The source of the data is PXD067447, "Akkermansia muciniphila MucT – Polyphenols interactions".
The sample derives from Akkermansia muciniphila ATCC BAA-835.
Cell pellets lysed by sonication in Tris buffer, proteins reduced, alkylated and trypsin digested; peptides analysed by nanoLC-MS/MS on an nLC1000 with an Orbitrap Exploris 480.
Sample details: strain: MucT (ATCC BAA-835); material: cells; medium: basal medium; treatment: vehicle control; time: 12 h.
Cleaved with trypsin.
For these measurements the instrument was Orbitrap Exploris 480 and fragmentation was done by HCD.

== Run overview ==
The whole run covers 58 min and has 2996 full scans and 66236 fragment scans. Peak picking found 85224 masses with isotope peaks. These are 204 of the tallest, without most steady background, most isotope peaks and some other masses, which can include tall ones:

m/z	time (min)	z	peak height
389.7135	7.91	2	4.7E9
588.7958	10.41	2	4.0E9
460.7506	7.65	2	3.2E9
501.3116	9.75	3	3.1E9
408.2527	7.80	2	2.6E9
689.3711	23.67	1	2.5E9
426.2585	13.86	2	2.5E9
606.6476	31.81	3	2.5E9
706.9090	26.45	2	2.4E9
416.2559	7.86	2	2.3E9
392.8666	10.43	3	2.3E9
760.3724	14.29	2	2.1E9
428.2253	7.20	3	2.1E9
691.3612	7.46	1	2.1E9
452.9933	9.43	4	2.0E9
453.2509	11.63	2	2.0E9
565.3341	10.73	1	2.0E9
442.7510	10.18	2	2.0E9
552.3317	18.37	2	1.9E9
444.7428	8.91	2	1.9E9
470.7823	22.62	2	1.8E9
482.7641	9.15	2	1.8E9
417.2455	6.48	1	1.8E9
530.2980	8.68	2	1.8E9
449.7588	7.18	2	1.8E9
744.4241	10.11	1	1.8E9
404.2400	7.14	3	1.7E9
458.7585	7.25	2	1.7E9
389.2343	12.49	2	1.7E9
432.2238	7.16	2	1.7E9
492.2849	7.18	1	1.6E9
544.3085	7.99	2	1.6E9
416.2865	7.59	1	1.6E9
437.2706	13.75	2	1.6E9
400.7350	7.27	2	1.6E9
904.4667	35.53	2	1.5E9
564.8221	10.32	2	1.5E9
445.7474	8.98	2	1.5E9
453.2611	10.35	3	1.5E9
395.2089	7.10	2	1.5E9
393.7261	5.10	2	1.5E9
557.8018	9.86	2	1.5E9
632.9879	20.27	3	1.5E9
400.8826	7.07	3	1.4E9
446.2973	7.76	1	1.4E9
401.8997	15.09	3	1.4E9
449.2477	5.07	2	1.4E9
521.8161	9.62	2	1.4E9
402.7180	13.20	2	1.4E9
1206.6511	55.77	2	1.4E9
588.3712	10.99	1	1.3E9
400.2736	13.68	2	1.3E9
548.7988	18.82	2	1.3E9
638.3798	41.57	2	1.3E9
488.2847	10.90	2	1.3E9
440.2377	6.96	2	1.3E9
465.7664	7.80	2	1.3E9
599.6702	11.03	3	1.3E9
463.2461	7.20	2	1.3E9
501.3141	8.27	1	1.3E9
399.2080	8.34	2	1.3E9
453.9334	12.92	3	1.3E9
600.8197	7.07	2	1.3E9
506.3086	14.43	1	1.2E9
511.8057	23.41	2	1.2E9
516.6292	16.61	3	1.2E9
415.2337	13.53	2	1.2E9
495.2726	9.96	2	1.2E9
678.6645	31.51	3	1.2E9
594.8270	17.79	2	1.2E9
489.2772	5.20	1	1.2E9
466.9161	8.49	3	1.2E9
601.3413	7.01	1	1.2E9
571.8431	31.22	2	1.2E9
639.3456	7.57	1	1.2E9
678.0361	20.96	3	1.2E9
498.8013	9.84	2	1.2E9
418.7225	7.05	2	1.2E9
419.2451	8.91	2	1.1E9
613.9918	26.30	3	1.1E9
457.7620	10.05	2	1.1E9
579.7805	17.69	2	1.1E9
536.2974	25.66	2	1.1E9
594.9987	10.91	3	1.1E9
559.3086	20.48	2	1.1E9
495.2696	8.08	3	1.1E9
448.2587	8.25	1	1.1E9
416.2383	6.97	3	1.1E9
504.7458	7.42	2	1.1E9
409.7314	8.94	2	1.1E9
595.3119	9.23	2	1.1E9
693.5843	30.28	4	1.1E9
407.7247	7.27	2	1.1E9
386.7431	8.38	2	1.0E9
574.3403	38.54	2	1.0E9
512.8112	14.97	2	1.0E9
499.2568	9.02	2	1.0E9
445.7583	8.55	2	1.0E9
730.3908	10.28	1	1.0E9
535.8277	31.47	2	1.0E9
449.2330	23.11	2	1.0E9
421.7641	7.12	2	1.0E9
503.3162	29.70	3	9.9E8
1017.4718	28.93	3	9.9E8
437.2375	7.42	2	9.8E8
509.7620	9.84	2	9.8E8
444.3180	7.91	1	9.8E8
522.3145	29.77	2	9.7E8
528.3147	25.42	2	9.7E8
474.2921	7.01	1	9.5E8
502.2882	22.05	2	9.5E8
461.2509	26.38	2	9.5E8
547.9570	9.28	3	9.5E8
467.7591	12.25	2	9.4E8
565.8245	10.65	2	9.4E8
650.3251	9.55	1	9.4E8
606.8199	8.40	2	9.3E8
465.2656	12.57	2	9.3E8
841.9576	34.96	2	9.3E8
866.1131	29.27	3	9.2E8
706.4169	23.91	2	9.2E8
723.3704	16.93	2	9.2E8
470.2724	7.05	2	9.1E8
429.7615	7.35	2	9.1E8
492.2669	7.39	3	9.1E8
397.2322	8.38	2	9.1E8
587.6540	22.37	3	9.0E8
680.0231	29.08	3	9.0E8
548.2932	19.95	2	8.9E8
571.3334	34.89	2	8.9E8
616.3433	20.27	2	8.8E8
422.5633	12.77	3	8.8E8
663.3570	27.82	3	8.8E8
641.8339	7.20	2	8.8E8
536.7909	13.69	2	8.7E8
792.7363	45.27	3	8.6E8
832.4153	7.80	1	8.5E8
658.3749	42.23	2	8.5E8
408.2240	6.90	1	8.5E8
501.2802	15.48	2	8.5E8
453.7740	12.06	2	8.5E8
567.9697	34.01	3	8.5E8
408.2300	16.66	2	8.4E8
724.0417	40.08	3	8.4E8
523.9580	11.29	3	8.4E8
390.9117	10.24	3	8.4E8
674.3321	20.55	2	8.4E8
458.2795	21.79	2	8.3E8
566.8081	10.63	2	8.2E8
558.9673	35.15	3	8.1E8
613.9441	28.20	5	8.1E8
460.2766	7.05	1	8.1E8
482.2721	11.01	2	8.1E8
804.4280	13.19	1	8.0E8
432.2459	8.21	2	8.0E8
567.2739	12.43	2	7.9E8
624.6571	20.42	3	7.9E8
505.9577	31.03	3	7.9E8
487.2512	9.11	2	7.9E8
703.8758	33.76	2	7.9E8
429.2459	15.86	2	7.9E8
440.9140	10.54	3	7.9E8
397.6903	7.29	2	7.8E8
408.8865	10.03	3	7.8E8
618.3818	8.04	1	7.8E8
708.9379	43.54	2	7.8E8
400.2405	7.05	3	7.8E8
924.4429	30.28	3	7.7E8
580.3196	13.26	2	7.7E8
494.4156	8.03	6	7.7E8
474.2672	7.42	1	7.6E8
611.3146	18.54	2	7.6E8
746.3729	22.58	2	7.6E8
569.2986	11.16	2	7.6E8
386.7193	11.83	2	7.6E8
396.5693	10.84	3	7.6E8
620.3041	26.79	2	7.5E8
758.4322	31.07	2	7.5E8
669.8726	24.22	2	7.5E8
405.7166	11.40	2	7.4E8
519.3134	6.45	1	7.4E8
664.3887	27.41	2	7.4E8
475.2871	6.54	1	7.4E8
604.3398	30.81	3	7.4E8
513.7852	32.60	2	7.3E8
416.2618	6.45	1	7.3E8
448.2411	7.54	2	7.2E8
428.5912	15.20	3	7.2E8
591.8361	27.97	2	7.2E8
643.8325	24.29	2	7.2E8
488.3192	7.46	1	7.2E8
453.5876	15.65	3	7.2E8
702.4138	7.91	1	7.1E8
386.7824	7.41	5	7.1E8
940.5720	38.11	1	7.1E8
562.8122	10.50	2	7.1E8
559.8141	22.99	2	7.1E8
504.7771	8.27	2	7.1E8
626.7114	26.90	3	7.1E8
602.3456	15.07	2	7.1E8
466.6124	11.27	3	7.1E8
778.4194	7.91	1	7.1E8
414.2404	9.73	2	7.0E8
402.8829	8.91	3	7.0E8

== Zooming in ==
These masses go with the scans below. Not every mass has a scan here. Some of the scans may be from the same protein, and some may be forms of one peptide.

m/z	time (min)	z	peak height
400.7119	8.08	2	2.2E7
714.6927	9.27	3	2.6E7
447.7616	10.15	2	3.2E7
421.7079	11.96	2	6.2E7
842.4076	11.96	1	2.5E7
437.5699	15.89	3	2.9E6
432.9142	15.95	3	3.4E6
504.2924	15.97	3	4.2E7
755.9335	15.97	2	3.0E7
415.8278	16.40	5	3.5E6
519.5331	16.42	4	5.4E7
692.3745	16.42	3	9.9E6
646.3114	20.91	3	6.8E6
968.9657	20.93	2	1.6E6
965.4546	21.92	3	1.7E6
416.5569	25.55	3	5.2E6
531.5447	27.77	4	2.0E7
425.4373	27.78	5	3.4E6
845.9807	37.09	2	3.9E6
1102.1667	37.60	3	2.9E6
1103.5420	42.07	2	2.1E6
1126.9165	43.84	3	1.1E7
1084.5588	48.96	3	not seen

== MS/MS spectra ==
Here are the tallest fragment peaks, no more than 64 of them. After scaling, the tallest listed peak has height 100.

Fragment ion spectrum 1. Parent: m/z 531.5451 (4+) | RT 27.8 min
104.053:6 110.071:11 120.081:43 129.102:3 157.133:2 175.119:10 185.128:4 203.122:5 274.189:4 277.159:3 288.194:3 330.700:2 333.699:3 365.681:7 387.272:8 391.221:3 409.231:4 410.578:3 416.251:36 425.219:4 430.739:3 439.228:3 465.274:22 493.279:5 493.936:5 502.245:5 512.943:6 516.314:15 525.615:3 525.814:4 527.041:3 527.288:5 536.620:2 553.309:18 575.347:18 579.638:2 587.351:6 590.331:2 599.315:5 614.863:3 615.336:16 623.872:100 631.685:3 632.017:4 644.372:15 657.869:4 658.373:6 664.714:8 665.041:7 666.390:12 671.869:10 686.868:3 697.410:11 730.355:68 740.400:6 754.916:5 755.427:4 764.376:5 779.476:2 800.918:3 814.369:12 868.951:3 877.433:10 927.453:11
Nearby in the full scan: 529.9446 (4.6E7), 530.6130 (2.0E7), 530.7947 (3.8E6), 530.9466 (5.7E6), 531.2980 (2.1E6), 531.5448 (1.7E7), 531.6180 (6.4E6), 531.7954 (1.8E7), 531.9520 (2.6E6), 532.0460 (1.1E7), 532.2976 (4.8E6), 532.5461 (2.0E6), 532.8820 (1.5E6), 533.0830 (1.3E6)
Fragment assignments:
175.119,y1
274.189,y2
387.272,y3
516.314,y4
587.351,y5
644.372,y6
391.221,y7^2
525.814,y9^2
575.347,y10^2
623.872,y11^2
416.251,y11^3
697.410,y12^2
465.274,y12^3
754.916,y13^2
631.685,y16^3
664.714,y17^3
502.245,b4
615.336,b5
730.355,b6
365.681,b6^2
877.433,b7
671.869,b11^2
740.400,b12^2
493.936,b12^3
512.943,b13^3
536.620,b14^3
868.951,b15^2
579.638,b15^3
614.863,y11-H2O^2
203.122,a2
527.041,parent-H2O^4
527.288,parent-NH3^4
104.053,imm(M)
110.071,imm(H)
120.081,imm(F)
632.017,y16^3+i
Proposed sequence: MVRDLDFPVRIHGAEIVR
Est. probability: 99%

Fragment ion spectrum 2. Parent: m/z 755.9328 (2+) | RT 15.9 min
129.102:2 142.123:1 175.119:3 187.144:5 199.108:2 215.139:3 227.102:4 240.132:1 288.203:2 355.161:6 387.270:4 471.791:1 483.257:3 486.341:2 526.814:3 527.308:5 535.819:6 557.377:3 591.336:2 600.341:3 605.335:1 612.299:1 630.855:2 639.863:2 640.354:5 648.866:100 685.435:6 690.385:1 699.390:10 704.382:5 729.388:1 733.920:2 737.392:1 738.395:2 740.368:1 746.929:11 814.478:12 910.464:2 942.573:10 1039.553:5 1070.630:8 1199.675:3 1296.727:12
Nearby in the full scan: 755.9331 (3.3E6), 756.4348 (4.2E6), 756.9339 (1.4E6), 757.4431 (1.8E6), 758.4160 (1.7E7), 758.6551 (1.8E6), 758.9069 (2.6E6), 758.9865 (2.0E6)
Fragment assignments:
175.119,y1
288.203,y2
387.270,y3
486.341,y4
557.377,y5
685.435,y6
814.478,y7
942.573,y8
471.791,y8^2
1070.630,y9
535.819,y9^2
1199.675,y10
600.341,y10^2
1296.727,y11
648.866,y11^2
699.390,y12^2
215.139,b2
526.814,y9-H2O^2
527.308,y9-NH3^2
591.336,y10-H2O^2
639.863,y11-H2O^2
640.354,y11-NH3^2
690.385,y12-H2O^2
187.144,a2
746.929,parent-H2O^2
199.108,int. TP
227.102,int. PE
355.161,int. PEQ
483.257,int. PEQK
612.299,int. PEQKE
Proposed sequence: LTPEQKEQAVVIR
Est. probability: 99%

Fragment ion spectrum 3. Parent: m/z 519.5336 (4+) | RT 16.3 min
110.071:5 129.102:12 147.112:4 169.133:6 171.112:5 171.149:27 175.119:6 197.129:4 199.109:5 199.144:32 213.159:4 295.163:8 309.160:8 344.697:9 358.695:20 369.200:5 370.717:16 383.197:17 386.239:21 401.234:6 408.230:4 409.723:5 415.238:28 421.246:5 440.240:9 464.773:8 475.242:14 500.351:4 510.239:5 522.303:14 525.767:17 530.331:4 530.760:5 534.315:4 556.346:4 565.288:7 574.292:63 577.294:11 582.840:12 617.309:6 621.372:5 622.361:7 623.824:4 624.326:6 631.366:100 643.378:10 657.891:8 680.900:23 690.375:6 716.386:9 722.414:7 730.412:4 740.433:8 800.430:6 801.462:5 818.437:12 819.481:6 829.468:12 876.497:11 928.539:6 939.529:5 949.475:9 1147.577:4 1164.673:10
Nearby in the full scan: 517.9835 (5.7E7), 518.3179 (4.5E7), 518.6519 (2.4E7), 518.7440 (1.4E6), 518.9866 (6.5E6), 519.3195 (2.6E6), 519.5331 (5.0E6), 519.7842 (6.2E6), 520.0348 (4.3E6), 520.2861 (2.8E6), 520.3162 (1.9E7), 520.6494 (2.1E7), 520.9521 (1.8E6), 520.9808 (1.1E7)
Fragment assignments:
175.119,y1
369.200,y3
440.240,y4
577.294,y5
690.375,y6
818.437,y8
409.723,y8^2
949.475,y9
475.242,y9^2
525.767,y10^2
1147.577,y11
574.292,y11^2
383.197,y11^3
623.824,y12^2
617.309,b5
309.160,b5^2
716.386,b6
358.695,b6^2
829.468,b7
415.238,b7^2
928.539,b8
464.773,b8^2
565.288,y11-H2O^2
110.071,imm(H)
624.326,y12^2+i
Proposed sequence: KHDHVVLVPTMGALHAGHR
Est. probability: 99%
Likely interfering peptide: VVVPPKGAAPSAVPAAK, 3+, precursor 520.32. Ions: y1 147.112, b2 199.144, y4 386.239, y6 556.346, y7 643.378, y8 740.433, y11 939.529, y13 1164.673

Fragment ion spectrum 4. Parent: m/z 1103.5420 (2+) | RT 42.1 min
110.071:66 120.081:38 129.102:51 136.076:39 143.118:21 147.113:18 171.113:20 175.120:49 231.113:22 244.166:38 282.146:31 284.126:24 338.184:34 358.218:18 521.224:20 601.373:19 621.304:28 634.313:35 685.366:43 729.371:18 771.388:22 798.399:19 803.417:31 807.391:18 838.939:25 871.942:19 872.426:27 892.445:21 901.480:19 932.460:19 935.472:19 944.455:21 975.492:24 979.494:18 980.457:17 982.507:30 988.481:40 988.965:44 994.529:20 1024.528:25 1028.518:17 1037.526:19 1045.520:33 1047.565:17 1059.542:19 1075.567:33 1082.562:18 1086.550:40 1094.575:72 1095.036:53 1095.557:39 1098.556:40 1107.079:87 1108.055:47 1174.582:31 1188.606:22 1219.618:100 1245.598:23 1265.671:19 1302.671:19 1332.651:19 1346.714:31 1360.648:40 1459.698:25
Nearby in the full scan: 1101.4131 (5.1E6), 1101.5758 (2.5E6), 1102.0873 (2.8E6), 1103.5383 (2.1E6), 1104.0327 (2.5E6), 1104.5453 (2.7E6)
Fragment assignments:
175.120,y1
685.366,y6
944.455,y8
1045.520,y9
1245.598,y11
1459.698,y13
634.313,b5
1095.036,parent-NH3^2
136.076,imm(Y)
Proposed sequence: IDYLEIVDAETMQPVAENR
Est. probability: 90%

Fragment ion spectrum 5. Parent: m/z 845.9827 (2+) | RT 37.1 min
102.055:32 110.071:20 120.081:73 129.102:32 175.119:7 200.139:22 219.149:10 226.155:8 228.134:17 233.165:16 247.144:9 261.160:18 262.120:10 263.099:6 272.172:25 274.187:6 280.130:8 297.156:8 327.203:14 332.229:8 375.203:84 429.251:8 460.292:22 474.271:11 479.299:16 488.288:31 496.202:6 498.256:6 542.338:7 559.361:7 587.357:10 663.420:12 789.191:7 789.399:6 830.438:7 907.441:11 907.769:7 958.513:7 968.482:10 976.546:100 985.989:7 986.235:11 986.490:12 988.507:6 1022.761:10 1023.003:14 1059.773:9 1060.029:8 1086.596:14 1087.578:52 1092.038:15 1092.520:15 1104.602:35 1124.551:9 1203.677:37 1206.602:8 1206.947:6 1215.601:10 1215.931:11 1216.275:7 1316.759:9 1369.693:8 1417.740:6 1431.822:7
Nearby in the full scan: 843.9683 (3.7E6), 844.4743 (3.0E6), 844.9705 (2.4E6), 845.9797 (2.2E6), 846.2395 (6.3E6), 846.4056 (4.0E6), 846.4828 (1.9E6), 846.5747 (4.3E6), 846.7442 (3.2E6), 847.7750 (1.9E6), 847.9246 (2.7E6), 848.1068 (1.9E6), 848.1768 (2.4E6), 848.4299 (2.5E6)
Fragment assignments:
332.229,y3
479.299,y4
663.420,y6
976.546,y9
1104.602,y10
1203.677,y11
1316.759,y12
261.160,b2
375.203,b3
488.288,b4
587.357,b5
129.102,y1-H2O
1086.596,y10-H2O
1087.578,y10-NH3
233.165,a2
460.292,a4
559.361,a5
200.139,int. NL-CO
228.134,int. NL
262.120,int. FN
327.203,int. NLV
474.271,int. FNLV
498.256,int. PTDAI
120.081,imm(F)
Proposed sequence: LFNLVQPTDAIFGKK
Est. probability: 99%

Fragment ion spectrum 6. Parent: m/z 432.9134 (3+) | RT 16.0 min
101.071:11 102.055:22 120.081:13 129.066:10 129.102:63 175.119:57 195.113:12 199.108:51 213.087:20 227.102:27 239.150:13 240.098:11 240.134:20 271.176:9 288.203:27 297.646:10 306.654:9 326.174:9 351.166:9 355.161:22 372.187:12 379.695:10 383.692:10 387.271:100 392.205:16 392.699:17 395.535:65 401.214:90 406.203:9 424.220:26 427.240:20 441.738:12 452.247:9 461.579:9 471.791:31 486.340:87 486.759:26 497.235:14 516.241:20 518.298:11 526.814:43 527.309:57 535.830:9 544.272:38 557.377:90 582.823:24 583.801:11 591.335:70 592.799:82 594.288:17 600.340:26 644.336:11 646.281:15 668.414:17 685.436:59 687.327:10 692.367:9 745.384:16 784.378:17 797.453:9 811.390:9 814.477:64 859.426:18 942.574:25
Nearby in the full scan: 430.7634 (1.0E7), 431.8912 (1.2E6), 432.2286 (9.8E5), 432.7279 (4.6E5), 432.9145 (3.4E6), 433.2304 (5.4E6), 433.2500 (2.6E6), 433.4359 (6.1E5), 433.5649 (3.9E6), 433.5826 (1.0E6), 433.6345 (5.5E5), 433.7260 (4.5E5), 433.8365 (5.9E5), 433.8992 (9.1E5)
Relative to scan 2, this peptide measures about 214.13 Da lighter. The two peak together, so the shorter may have broken off the longer in the ion source. The peaks in common include that scan's y3, y4, y5, y6, y7, y8, y8^2 and y10^2.
Fragment assignments:
175.119,y1
288.203,y2
387.271,y3
486.340,y4
557.377,y5
685.436,y6
814.477,y7
942.574,y8
471.791,y8^2
600.340,y10^2
227.102,b2
355.161,b3
306.654,b5^2
811.390,b7
406.203,b7^2
271.176,y2-NH3
668.414,y6-NH3
797.453,y7-NH3
526.814,y9-H2O^2
527.309,y9-NH3^2
591.335,y10-H2O^2
594.288,b5-H2O
297.646,b5-H2O^2
199.108,a2
427.240,parent-NH3^3
101.071,imm(Q)
102.055,imm(E)
Proposed sequence: PEQKEQAVVIR
Est. probability: 99%

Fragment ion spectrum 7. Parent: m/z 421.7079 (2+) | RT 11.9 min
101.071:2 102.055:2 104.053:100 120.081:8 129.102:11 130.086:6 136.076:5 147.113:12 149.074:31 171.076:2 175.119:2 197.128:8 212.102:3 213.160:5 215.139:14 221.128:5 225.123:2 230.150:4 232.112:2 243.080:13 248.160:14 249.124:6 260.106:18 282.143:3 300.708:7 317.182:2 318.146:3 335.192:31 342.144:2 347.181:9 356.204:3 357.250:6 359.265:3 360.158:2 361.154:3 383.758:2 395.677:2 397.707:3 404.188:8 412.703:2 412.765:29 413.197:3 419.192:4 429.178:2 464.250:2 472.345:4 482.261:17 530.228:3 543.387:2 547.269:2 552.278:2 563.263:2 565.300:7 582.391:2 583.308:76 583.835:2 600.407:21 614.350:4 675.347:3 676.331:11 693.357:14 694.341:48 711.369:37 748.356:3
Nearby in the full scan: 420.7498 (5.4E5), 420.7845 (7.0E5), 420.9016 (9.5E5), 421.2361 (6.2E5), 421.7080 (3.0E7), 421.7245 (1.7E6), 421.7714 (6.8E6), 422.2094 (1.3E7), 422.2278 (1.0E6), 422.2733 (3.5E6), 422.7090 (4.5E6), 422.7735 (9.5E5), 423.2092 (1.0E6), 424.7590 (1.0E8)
Fragment assignments:
147.113,y1
248.160,y2
335.192,y3
482.261,y4
583.308,y5
711.369,y6
260.106,b2
361.154,b3
129.102,y1-H2O
130.086,y1-NH3
230.150,y2-H2O
317.182,y3-H2O
464.250,y4-H2O
565.300,y5-H2O
693.357,y6-H2O
694.341,y6-NH3
347.181,y6-H2O^2
243.080,b2-NH3
232.112,a2
412.703,parent-H2O^2
413.197,parent-NH3^2
221.128,int. TF-CO
249.124,int. TF
101.071,imm(Q)
104.053,imm(M)
120.081,imm(F)
Proposed sequence: MQTFSTK
Est. probability: 99%

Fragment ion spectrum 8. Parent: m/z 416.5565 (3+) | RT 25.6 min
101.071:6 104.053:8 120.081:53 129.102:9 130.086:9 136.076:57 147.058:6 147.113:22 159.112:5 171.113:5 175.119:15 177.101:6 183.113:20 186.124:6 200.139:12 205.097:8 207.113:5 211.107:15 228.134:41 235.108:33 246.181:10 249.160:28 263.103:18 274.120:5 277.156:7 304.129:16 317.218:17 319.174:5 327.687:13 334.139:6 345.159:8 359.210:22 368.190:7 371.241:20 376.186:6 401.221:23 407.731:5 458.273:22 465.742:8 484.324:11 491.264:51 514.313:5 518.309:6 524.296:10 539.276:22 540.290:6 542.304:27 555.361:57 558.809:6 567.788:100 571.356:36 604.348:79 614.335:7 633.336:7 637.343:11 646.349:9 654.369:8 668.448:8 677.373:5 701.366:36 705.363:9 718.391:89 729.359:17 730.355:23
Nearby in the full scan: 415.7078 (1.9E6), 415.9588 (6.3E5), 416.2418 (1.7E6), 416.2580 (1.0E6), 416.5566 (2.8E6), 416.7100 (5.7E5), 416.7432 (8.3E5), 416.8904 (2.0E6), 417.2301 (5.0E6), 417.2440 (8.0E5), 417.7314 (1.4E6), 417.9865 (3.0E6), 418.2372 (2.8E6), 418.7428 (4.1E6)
Fragment assignments:
175.119,y1
654.369,y5
327.687,y5^2
401.221,y6^2
465.742,y7^2
539.276,y8^2
567.788,y9^2
171.113,b2
540.290,y4-NH3
637.343,y5-NH3
319.174,y5-NH3^2
334.139,int. GFE
120.081,imm(F)
Proposed sequence: IGFEFPPRER
Est. probability: 90%

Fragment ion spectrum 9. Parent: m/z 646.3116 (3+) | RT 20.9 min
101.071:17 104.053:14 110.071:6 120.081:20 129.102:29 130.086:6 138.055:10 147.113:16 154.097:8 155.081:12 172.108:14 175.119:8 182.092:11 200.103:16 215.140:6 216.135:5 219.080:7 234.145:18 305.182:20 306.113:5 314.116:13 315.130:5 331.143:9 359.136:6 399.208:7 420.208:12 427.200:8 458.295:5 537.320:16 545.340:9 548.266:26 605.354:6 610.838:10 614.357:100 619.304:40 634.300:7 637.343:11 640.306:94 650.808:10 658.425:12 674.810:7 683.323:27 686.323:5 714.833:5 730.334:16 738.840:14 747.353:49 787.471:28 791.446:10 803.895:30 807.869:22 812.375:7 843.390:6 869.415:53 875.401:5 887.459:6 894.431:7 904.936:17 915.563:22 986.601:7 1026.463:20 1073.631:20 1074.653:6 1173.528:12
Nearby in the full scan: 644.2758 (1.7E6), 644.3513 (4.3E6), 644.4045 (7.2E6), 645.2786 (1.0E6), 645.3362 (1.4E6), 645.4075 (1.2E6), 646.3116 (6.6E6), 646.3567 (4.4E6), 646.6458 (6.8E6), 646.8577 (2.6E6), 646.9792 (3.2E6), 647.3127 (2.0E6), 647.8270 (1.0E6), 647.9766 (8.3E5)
Fragment assignments:
147.113,y1
234.145,y2
305.182,y3
420.208,y4
548.266,y6
619.304,y7
894.431,y9
683.323,y13^2
803.895,y15^2
869.415,y16^2
904.936,y17^2
200.103,b2
331.143,b3
129.102,y1-H2O
130.086,y1-NH3
216.135,y2-H2O
730.334,y8-NH3
674.810,y13-NH3^2
738.840,y14-NH3^2
182.092,b2-H2O
314.116,b3-NH3
427.200,b4-NH3
1026.463,b9-NH3
1173.528,b10-NH3
650.808,b11-H2O^2
686.323,b12-H2O^2
714.833,b13-H2O^2
807.869,b15-H2O^2
843.390,b16-H2O^2
101.071,a1
172.108,a2
640.306,parent-H2O^3
315.130,int. AGAD
104.053,imm(M)
120.081,imm(F)
Proposed sequence: QAMLQARDEFQAGADASK
Est. probability: 99%
Likely interfering peptide: AM(ox)SAKELSALVR, 2+, precursor 646.36. Ions: y1 175.119, b2 219.080, b3 306.113, y5 545.340, y6 658.425, y7 787.471, y8 915.563, y9 986.601, y10 1073.631

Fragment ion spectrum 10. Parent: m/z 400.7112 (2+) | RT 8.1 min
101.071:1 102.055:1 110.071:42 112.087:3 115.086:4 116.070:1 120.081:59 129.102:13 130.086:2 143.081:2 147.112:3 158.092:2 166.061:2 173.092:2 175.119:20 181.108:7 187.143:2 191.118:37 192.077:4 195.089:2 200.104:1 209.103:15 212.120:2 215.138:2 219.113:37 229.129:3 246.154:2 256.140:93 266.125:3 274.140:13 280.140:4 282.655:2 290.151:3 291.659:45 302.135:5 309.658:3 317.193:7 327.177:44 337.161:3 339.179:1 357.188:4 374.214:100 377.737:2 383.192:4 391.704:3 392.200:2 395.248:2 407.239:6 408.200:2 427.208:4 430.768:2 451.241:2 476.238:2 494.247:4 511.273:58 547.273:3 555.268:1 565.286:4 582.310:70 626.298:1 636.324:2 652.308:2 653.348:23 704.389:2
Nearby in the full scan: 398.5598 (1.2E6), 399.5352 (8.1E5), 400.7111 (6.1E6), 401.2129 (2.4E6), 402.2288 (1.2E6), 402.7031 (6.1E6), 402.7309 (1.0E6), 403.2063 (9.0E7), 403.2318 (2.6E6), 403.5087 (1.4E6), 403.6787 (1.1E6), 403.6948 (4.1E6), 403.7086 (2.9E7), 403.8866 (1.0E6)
Fragment assignments:
175.119,y1
246.154,y2
374.214,y3
427.208,b4
555.268,b5
626.298,b6
158.092,y1-NH3
229.129,y2-NH3
357.188,y3-NH3
391.704,parent-H2O^2
392.200,parent-NH3^2
101.071,imm(Q)
112.087,imm(R-NH3)
Proposed sequence: (pyro)-QAMLQAR
Est. probability: 55%
Other contenders: other (prob. 45%)

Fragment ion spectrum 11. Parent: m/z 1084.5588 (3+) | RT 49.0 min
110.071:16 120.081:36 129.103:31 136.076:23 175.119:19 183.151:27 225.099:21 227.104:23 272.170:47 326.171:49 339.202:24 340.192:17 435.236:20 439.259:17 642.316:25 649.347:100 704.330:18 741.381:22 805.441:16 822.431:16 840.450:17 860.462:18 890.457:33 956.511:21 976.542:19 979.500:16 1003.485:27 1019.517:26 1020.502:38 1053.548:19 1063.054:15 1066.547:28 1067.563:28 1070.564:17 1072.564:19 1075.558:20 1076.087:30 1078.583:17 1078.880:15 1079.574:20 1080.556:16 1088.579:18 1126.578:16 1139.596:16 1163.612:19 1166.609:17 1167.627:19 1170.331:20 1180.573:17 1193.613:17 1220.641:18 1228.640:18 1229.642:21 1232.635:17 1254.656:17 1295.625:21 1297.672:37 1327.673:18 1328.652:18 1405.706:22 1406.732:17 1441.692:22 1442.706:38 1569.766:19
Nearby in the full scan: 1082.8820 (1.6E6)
Fragment assignments:
175.119,y1
272.170,y2
435.236,y3
979.500,y8
1180.573,y10
1441.692,y12
642.316,b7
741.381,b8
840.450,b9
822.431,b9-H2O
120.081,imm(F)
136.076,imm(Y)
1442.706,y12+i
Proposed sequence: LAGEDGVVVASIFVNPIQFNNSSDLQTYPR at M+1
Est. probability: 85%
Other contenders: other (prob. 15%)

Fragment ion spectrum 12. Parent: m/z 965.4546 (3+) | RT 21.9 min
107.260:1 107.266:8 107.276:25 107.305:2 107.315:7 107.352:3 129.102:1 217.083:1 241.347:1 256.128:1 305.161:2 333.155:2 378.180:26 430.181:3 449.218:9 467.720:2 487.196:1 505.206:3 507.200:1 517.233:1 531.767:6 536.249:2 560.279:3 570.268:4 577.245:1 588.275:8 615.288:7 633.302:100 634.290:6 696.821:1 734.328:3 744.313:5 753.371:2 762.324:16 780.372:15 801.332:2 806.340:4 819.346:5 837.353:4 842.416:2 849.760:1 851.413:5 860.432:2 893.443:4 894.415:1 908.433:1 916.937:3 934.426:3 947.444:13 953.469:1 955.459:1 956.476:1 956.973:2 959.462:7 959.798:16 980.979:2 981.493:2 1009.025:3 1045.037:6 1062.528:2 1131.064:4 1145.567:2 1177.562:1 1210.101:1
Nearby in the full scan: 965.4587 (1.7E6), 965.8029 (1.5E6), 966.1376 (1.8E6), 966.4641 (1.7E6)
Fragment assignments: none made
Proposed sequence: unknown

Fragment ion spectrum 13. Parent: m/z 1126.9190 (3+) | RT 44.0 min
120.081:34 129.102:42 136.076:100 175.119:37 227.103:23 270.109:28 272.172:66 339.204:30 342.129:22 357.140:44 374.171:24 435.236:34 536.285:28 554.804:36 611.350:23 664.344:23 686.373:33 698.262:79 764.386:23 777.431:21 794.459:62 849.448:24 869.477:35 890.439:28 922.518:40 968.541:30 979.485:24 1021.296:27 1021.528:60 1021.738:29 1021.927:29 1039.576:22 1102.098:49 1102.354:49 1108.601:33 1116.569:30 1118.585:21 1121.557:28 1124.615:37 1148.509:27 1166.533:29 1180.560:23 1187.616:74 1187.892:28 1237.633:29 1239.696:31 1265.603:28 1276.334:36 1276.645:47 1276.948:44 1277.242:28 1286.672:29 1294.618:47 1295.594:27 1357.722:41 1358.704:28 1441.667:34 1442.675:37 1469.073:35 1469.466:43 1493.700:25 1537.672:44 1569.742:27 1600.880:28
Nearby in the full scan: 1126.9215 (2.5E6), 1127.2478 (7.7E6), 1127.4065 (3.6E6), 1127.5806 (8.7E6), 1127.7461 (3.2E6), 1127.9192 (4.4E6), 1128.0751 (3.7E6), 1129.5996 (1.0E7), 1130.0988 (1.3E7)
Fragment assignments:
175.119,y1
272.172,y2
435.236,y3
536.285,y4
664.344,y5
777.431,y6
979.485,y8
1180.560,y10
1294.618,y11
1441.667,y12
1569.742,y13
890.439,y15^2
869.477,b9
968.541,b10
1039.576,b11
1239.696,b13
1108.601,b12-H2O
554.804,b12-H2O^2
611.350,b13-H2O^2
339.204,int. PIQ
120.081,imm(F)
136.076,imm(Y)
1442.675,y12+i
Proposed sequence: KLAGEDGVVVASIFVNPIQFNNSSDLQTYPR
Est. probability: 99%

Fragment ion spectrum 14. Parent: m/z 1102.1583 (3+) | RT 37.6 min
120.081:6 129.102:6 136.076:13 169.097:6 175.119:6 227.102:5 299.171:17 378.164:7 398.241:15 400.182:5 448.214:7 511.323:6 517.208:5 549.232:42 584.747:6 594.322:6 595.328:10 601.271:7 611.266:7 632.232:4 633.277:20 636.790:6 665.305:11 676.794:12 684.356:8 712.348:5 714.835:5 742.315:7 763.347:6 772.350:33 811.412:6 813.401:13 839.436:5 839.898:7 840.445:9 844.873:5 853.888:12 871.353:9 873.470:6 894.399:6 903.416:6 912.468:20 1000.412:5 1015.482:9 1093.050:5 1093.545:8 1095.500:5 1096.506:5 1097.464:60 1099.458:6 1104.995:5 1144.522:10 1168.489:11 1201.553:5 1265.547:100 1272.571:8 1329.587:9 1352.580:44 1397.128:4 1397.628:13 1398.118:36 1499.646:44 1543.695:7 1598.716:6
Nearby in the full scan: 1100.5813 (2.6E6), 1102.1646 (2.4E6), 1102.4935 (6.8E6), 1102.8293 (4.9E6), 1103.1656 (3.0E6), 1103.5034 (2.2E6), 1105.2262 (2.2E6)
Fragment assignments:
175.119,y1
448.214,y4
611.266,y5
742.315,y6
871.353,y7
1000.412,y8
1097.464,y9
549.232,y9^2
1168.489,y10
584.747,y10^2
1265.547,y11
633.277,y11^2
1352.580,y12
676.794,y12^2
1499.646,y13
1598.716,y14
684.356,b6
813.401,b7
912.468,b8
1015.482,b9
1144.522,b10
1201.553,b11
601.271,b11^2
1272.571,b12
636.790,b12^2
1329.587,b13
665.305,b13^2
714.835,b14^2
1543.695,b15
772.350,b15^2
853.888,b16^2
903.416,b17^2
763.347,b15-H2O^2
844.873,b16-H2O^2
894.399,b17-H2O^2
1095.500,b21-H2O^2
169.097,int. PA
227.102,int. PE
378.164,int. VDY
712.348,int. PEKDLE
120.081,imm(F)
136.076,imm(Y)
Proposed sequence: TPEKDLEVCEGAGVDYVFSPAPEEMYSGER
Est. probability: 99%

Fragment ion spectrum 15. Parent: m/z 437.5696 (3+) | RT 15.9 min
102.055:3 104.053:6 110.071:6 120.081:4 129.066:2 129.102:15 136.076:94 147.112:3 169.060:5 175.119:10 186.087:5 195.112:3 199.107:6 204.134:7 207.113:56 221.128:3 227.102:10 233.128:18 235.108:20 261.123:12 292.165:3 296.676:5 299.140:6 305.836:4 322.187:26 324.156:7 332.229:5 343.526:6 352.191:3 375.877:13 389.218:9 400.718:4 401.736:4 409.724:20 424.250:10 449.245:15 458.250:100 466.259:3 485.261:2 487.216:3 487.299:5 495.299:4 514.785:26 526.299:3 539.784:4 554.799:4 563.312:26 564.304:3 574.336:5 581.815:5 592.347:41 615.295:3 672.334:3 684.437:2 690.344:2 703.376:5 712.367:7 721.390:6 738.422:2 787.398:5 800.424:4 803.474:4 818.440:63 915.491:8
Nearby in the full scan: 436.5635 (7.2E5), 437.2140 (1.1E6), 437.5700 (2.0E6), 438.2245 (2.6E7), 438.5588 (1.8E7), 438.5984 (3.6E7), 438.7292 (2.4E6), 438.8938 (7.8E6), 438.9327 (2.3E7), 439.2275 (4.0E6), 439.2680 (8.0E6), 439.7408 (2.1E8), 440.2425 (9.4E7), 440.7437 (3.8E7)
Fragment assignments:
175.119,y1
487.299,y4
803.474,y7
526.299,y9^2
581.815,y10-NH3^2
104.053,imm(M)
120.081,imm(F)
Proposed sequence: MQTFSTKAQLR
Est. probability: 90%
Likely interfering peptide: AYYPPEPYKGK, 3+, precursor 438.22. Ions: y1 147.112, y2 204.134, b2 235.108, y3 332.229, y5 592.347, y6 721.390, y7 818.440, y8 915.491

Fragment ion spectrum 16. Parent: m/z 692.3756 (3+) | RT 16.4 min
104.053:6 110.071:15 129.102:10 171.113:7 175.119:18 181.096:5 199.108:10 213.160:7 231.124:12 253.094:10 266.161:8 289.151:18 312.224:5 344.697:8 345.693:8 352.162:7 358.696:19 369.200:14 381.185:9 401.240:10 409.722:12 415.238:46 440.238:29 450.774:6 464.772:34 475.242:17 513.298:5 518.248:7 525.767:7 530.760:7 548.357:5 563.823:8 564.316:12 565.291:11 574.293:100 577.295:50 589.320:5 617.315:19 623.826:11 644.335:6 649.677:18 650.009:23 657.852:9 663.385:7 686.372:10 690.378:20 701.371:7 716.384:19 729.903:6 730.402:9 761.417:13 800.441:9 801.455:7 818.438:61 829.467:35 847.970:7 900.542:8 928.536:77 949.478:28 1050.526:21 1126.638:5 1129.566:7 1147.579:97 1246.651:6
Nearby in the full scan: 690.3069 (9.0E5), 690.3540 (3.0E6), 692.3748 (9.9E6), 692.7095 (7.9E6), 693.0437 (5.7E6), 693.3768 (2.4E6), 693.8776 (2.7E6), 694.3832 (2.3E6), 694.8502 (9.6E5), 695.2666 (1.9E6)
Same neutral mass as scan 3, in a different charge state and at about the same time. The peaks in common include that scan's y8, y8^2, y9, y9^2, y10^2, y11, y11^2 and y12^2.
Fragment assignments:
175.119,y1
369.200,y3
440.238,y4
577.295,y5
289.151,y5^2
690.378,y6
345.693,y6^2
761.417,y7
818.438,y8
409.722,y8^2
949.478,y9
475.242,y9^2
1050.526,y10
525.767,y10^2
1147.579,y11
574.293,y11^2
1246.651,y12
623.826,y12^2
729.903,y14^2
847.970,y16^2
649.677,y18^3
266.161,b2
381.185,b3
518.248,b4
617.315,b5
716.384,b6
358.696,b6^2
829.467,b7
415.238,b7^2
928.536,b8
464.772,b8^2
513.298,b9^2
1126.638,b10
563.823,b10^2
657.852,b12^2
1129.566,y11-H2O
565.291,y11-H2O^2
589.320,a5
900.542,a8
686.372,parent-H2O^3
171.113,int. PT-CO
181.096,int. PT-H2O
199.108,int. PT
213.160,int. VL
253.094,int. HD
352.162,int. DHV
104.053,imm(M)
110.071,imm(H)
650.009,y18^3+i
730.402,y14^2+i
Proposed sequence: KHDHVVLVPTMGALHAGHR
Est. probability: 99%

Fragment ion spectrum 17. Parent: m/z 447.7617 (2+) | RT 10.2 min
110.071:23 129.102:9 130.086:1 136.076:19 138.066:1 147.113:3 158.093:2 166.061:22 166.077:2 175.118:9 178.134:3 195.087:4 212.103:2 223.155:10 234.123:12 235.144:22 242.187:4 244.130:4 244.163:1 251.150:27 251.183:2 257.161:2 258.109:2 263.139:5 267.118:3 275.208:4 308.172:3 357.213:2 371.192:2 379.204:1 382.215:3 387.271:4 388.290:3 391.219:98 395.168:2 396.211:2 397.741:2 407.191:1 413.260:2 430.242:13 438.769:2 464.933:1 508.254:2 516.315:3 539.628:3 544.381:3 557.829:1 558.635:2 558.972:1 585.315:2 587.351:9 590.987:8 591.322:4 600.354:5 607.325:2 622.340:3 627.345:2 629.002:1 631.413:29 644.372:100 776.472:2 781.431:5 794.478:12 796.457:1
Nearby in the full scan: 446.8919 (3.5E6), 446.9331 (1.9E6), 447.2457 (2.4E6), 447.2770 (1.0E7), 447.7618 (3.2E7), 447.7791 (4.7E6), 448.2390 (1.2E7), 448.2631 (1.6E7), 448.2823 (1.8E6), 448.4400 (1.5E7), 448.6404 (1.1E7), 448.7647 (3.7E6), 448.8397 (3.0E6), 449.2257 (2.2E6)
Compared with scan 1, this peptide measures about 1228.64 Da lighter. The peaks in common include that scan's y1, y3, y4, y5, y6 and y7^2.
Fragment assignments:
175.118,y1
387.271,y3
516.315,y4
587.351,y5
644.372,y6
781.431,y7
391.219,y7^2
251.150,b2
308.172,b3
508.254,b5
158.093,y1-NH3
257.161,y2-NH3
627.345,y6-NH3
382.215,y7-H2O^2
223.155,a2
195.087,int. HG
258.109,int. GAE
371.192,int. GAEI
395.168,int. HGAE
110.071,imm(H)
Proposed sequence: IHGAEIVR
Est. probability: 99%
Likely interfering peptide: VYSGVLKK, 2+, precursor 447.28. Ions: y1 147.113, b2 263.139, y2 275.208, y3 388.290, b4 407.191, y5 544.381, y6 631.413, y7 794.478

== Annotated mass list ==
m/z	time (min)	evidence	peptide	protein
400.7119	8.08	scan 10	(pyro)-QAMLQAR (uncertain)	panC, if the peptide is right
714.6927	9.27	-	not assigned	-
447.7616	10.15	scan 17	IHGAEIVR	panC
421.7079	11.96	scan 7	MQTFSTK	panC
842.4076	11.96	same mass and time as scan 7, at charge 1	MQTFSTK	panC
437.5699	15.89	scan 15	MQTFSTKAQLR	panC
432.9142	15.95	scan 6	PEQKEQAVVIR	panC
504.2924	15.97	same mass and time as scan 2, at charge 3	LTPEQKEQAVVIR	panC
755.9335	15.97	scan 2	LTPEQKEQAVVIR	panC
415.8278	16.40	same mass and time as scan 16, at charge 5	KHDHVVLVPTMGALHAGHR	panC
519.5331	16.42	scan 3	KHDHVVLVPTMGALHAGHR	panC
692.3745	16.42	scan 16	KHDHVVLVPTMGALHAGHR	panC
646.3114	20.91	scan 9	QAMLQARDEFQAGADASK	panC
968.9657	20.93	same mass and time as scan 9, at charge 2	QAMLQARDEFQAGADASK	panC
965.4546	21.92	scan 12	not assigned	-
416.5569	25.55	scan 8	IGFEFPPRER	-
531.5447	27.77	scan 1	MVRDLDFPVRIHGAEIVR	panC
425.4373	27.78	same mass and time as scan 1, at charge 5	MVRDLDFPVRIHGAEIVR	panC
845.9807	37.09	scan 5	LFNLVQPTDAIFGKK	panC
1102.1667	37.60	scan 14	TPEKDLEVCEGAGVDYVFSPAPEEMYSGER	panC
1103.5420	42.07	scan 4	IDYLEIVDAETMQPVAENR	panC
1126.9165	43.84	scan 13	KLAGEDGVVVASIFVNPIQFNNSSDLQTYPR	panC
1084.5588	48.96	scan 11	LAGEDGVVVASIFVNPIQFNNSSDLQTYPR at M+1	panC

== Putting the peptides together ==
- Scans 1, 2, 3, 4, 5, 6, 7, 9, 11, 13, 14, 15, 16 and 17: 13 peptides of Pantothenate synthetase (panC, B2UND0). These scans cover residues 1-11, 20-38, 46-106, 138-152, 163-180, 194-224 and 241-259 of its 281 residues. Scan 10 may belong here too.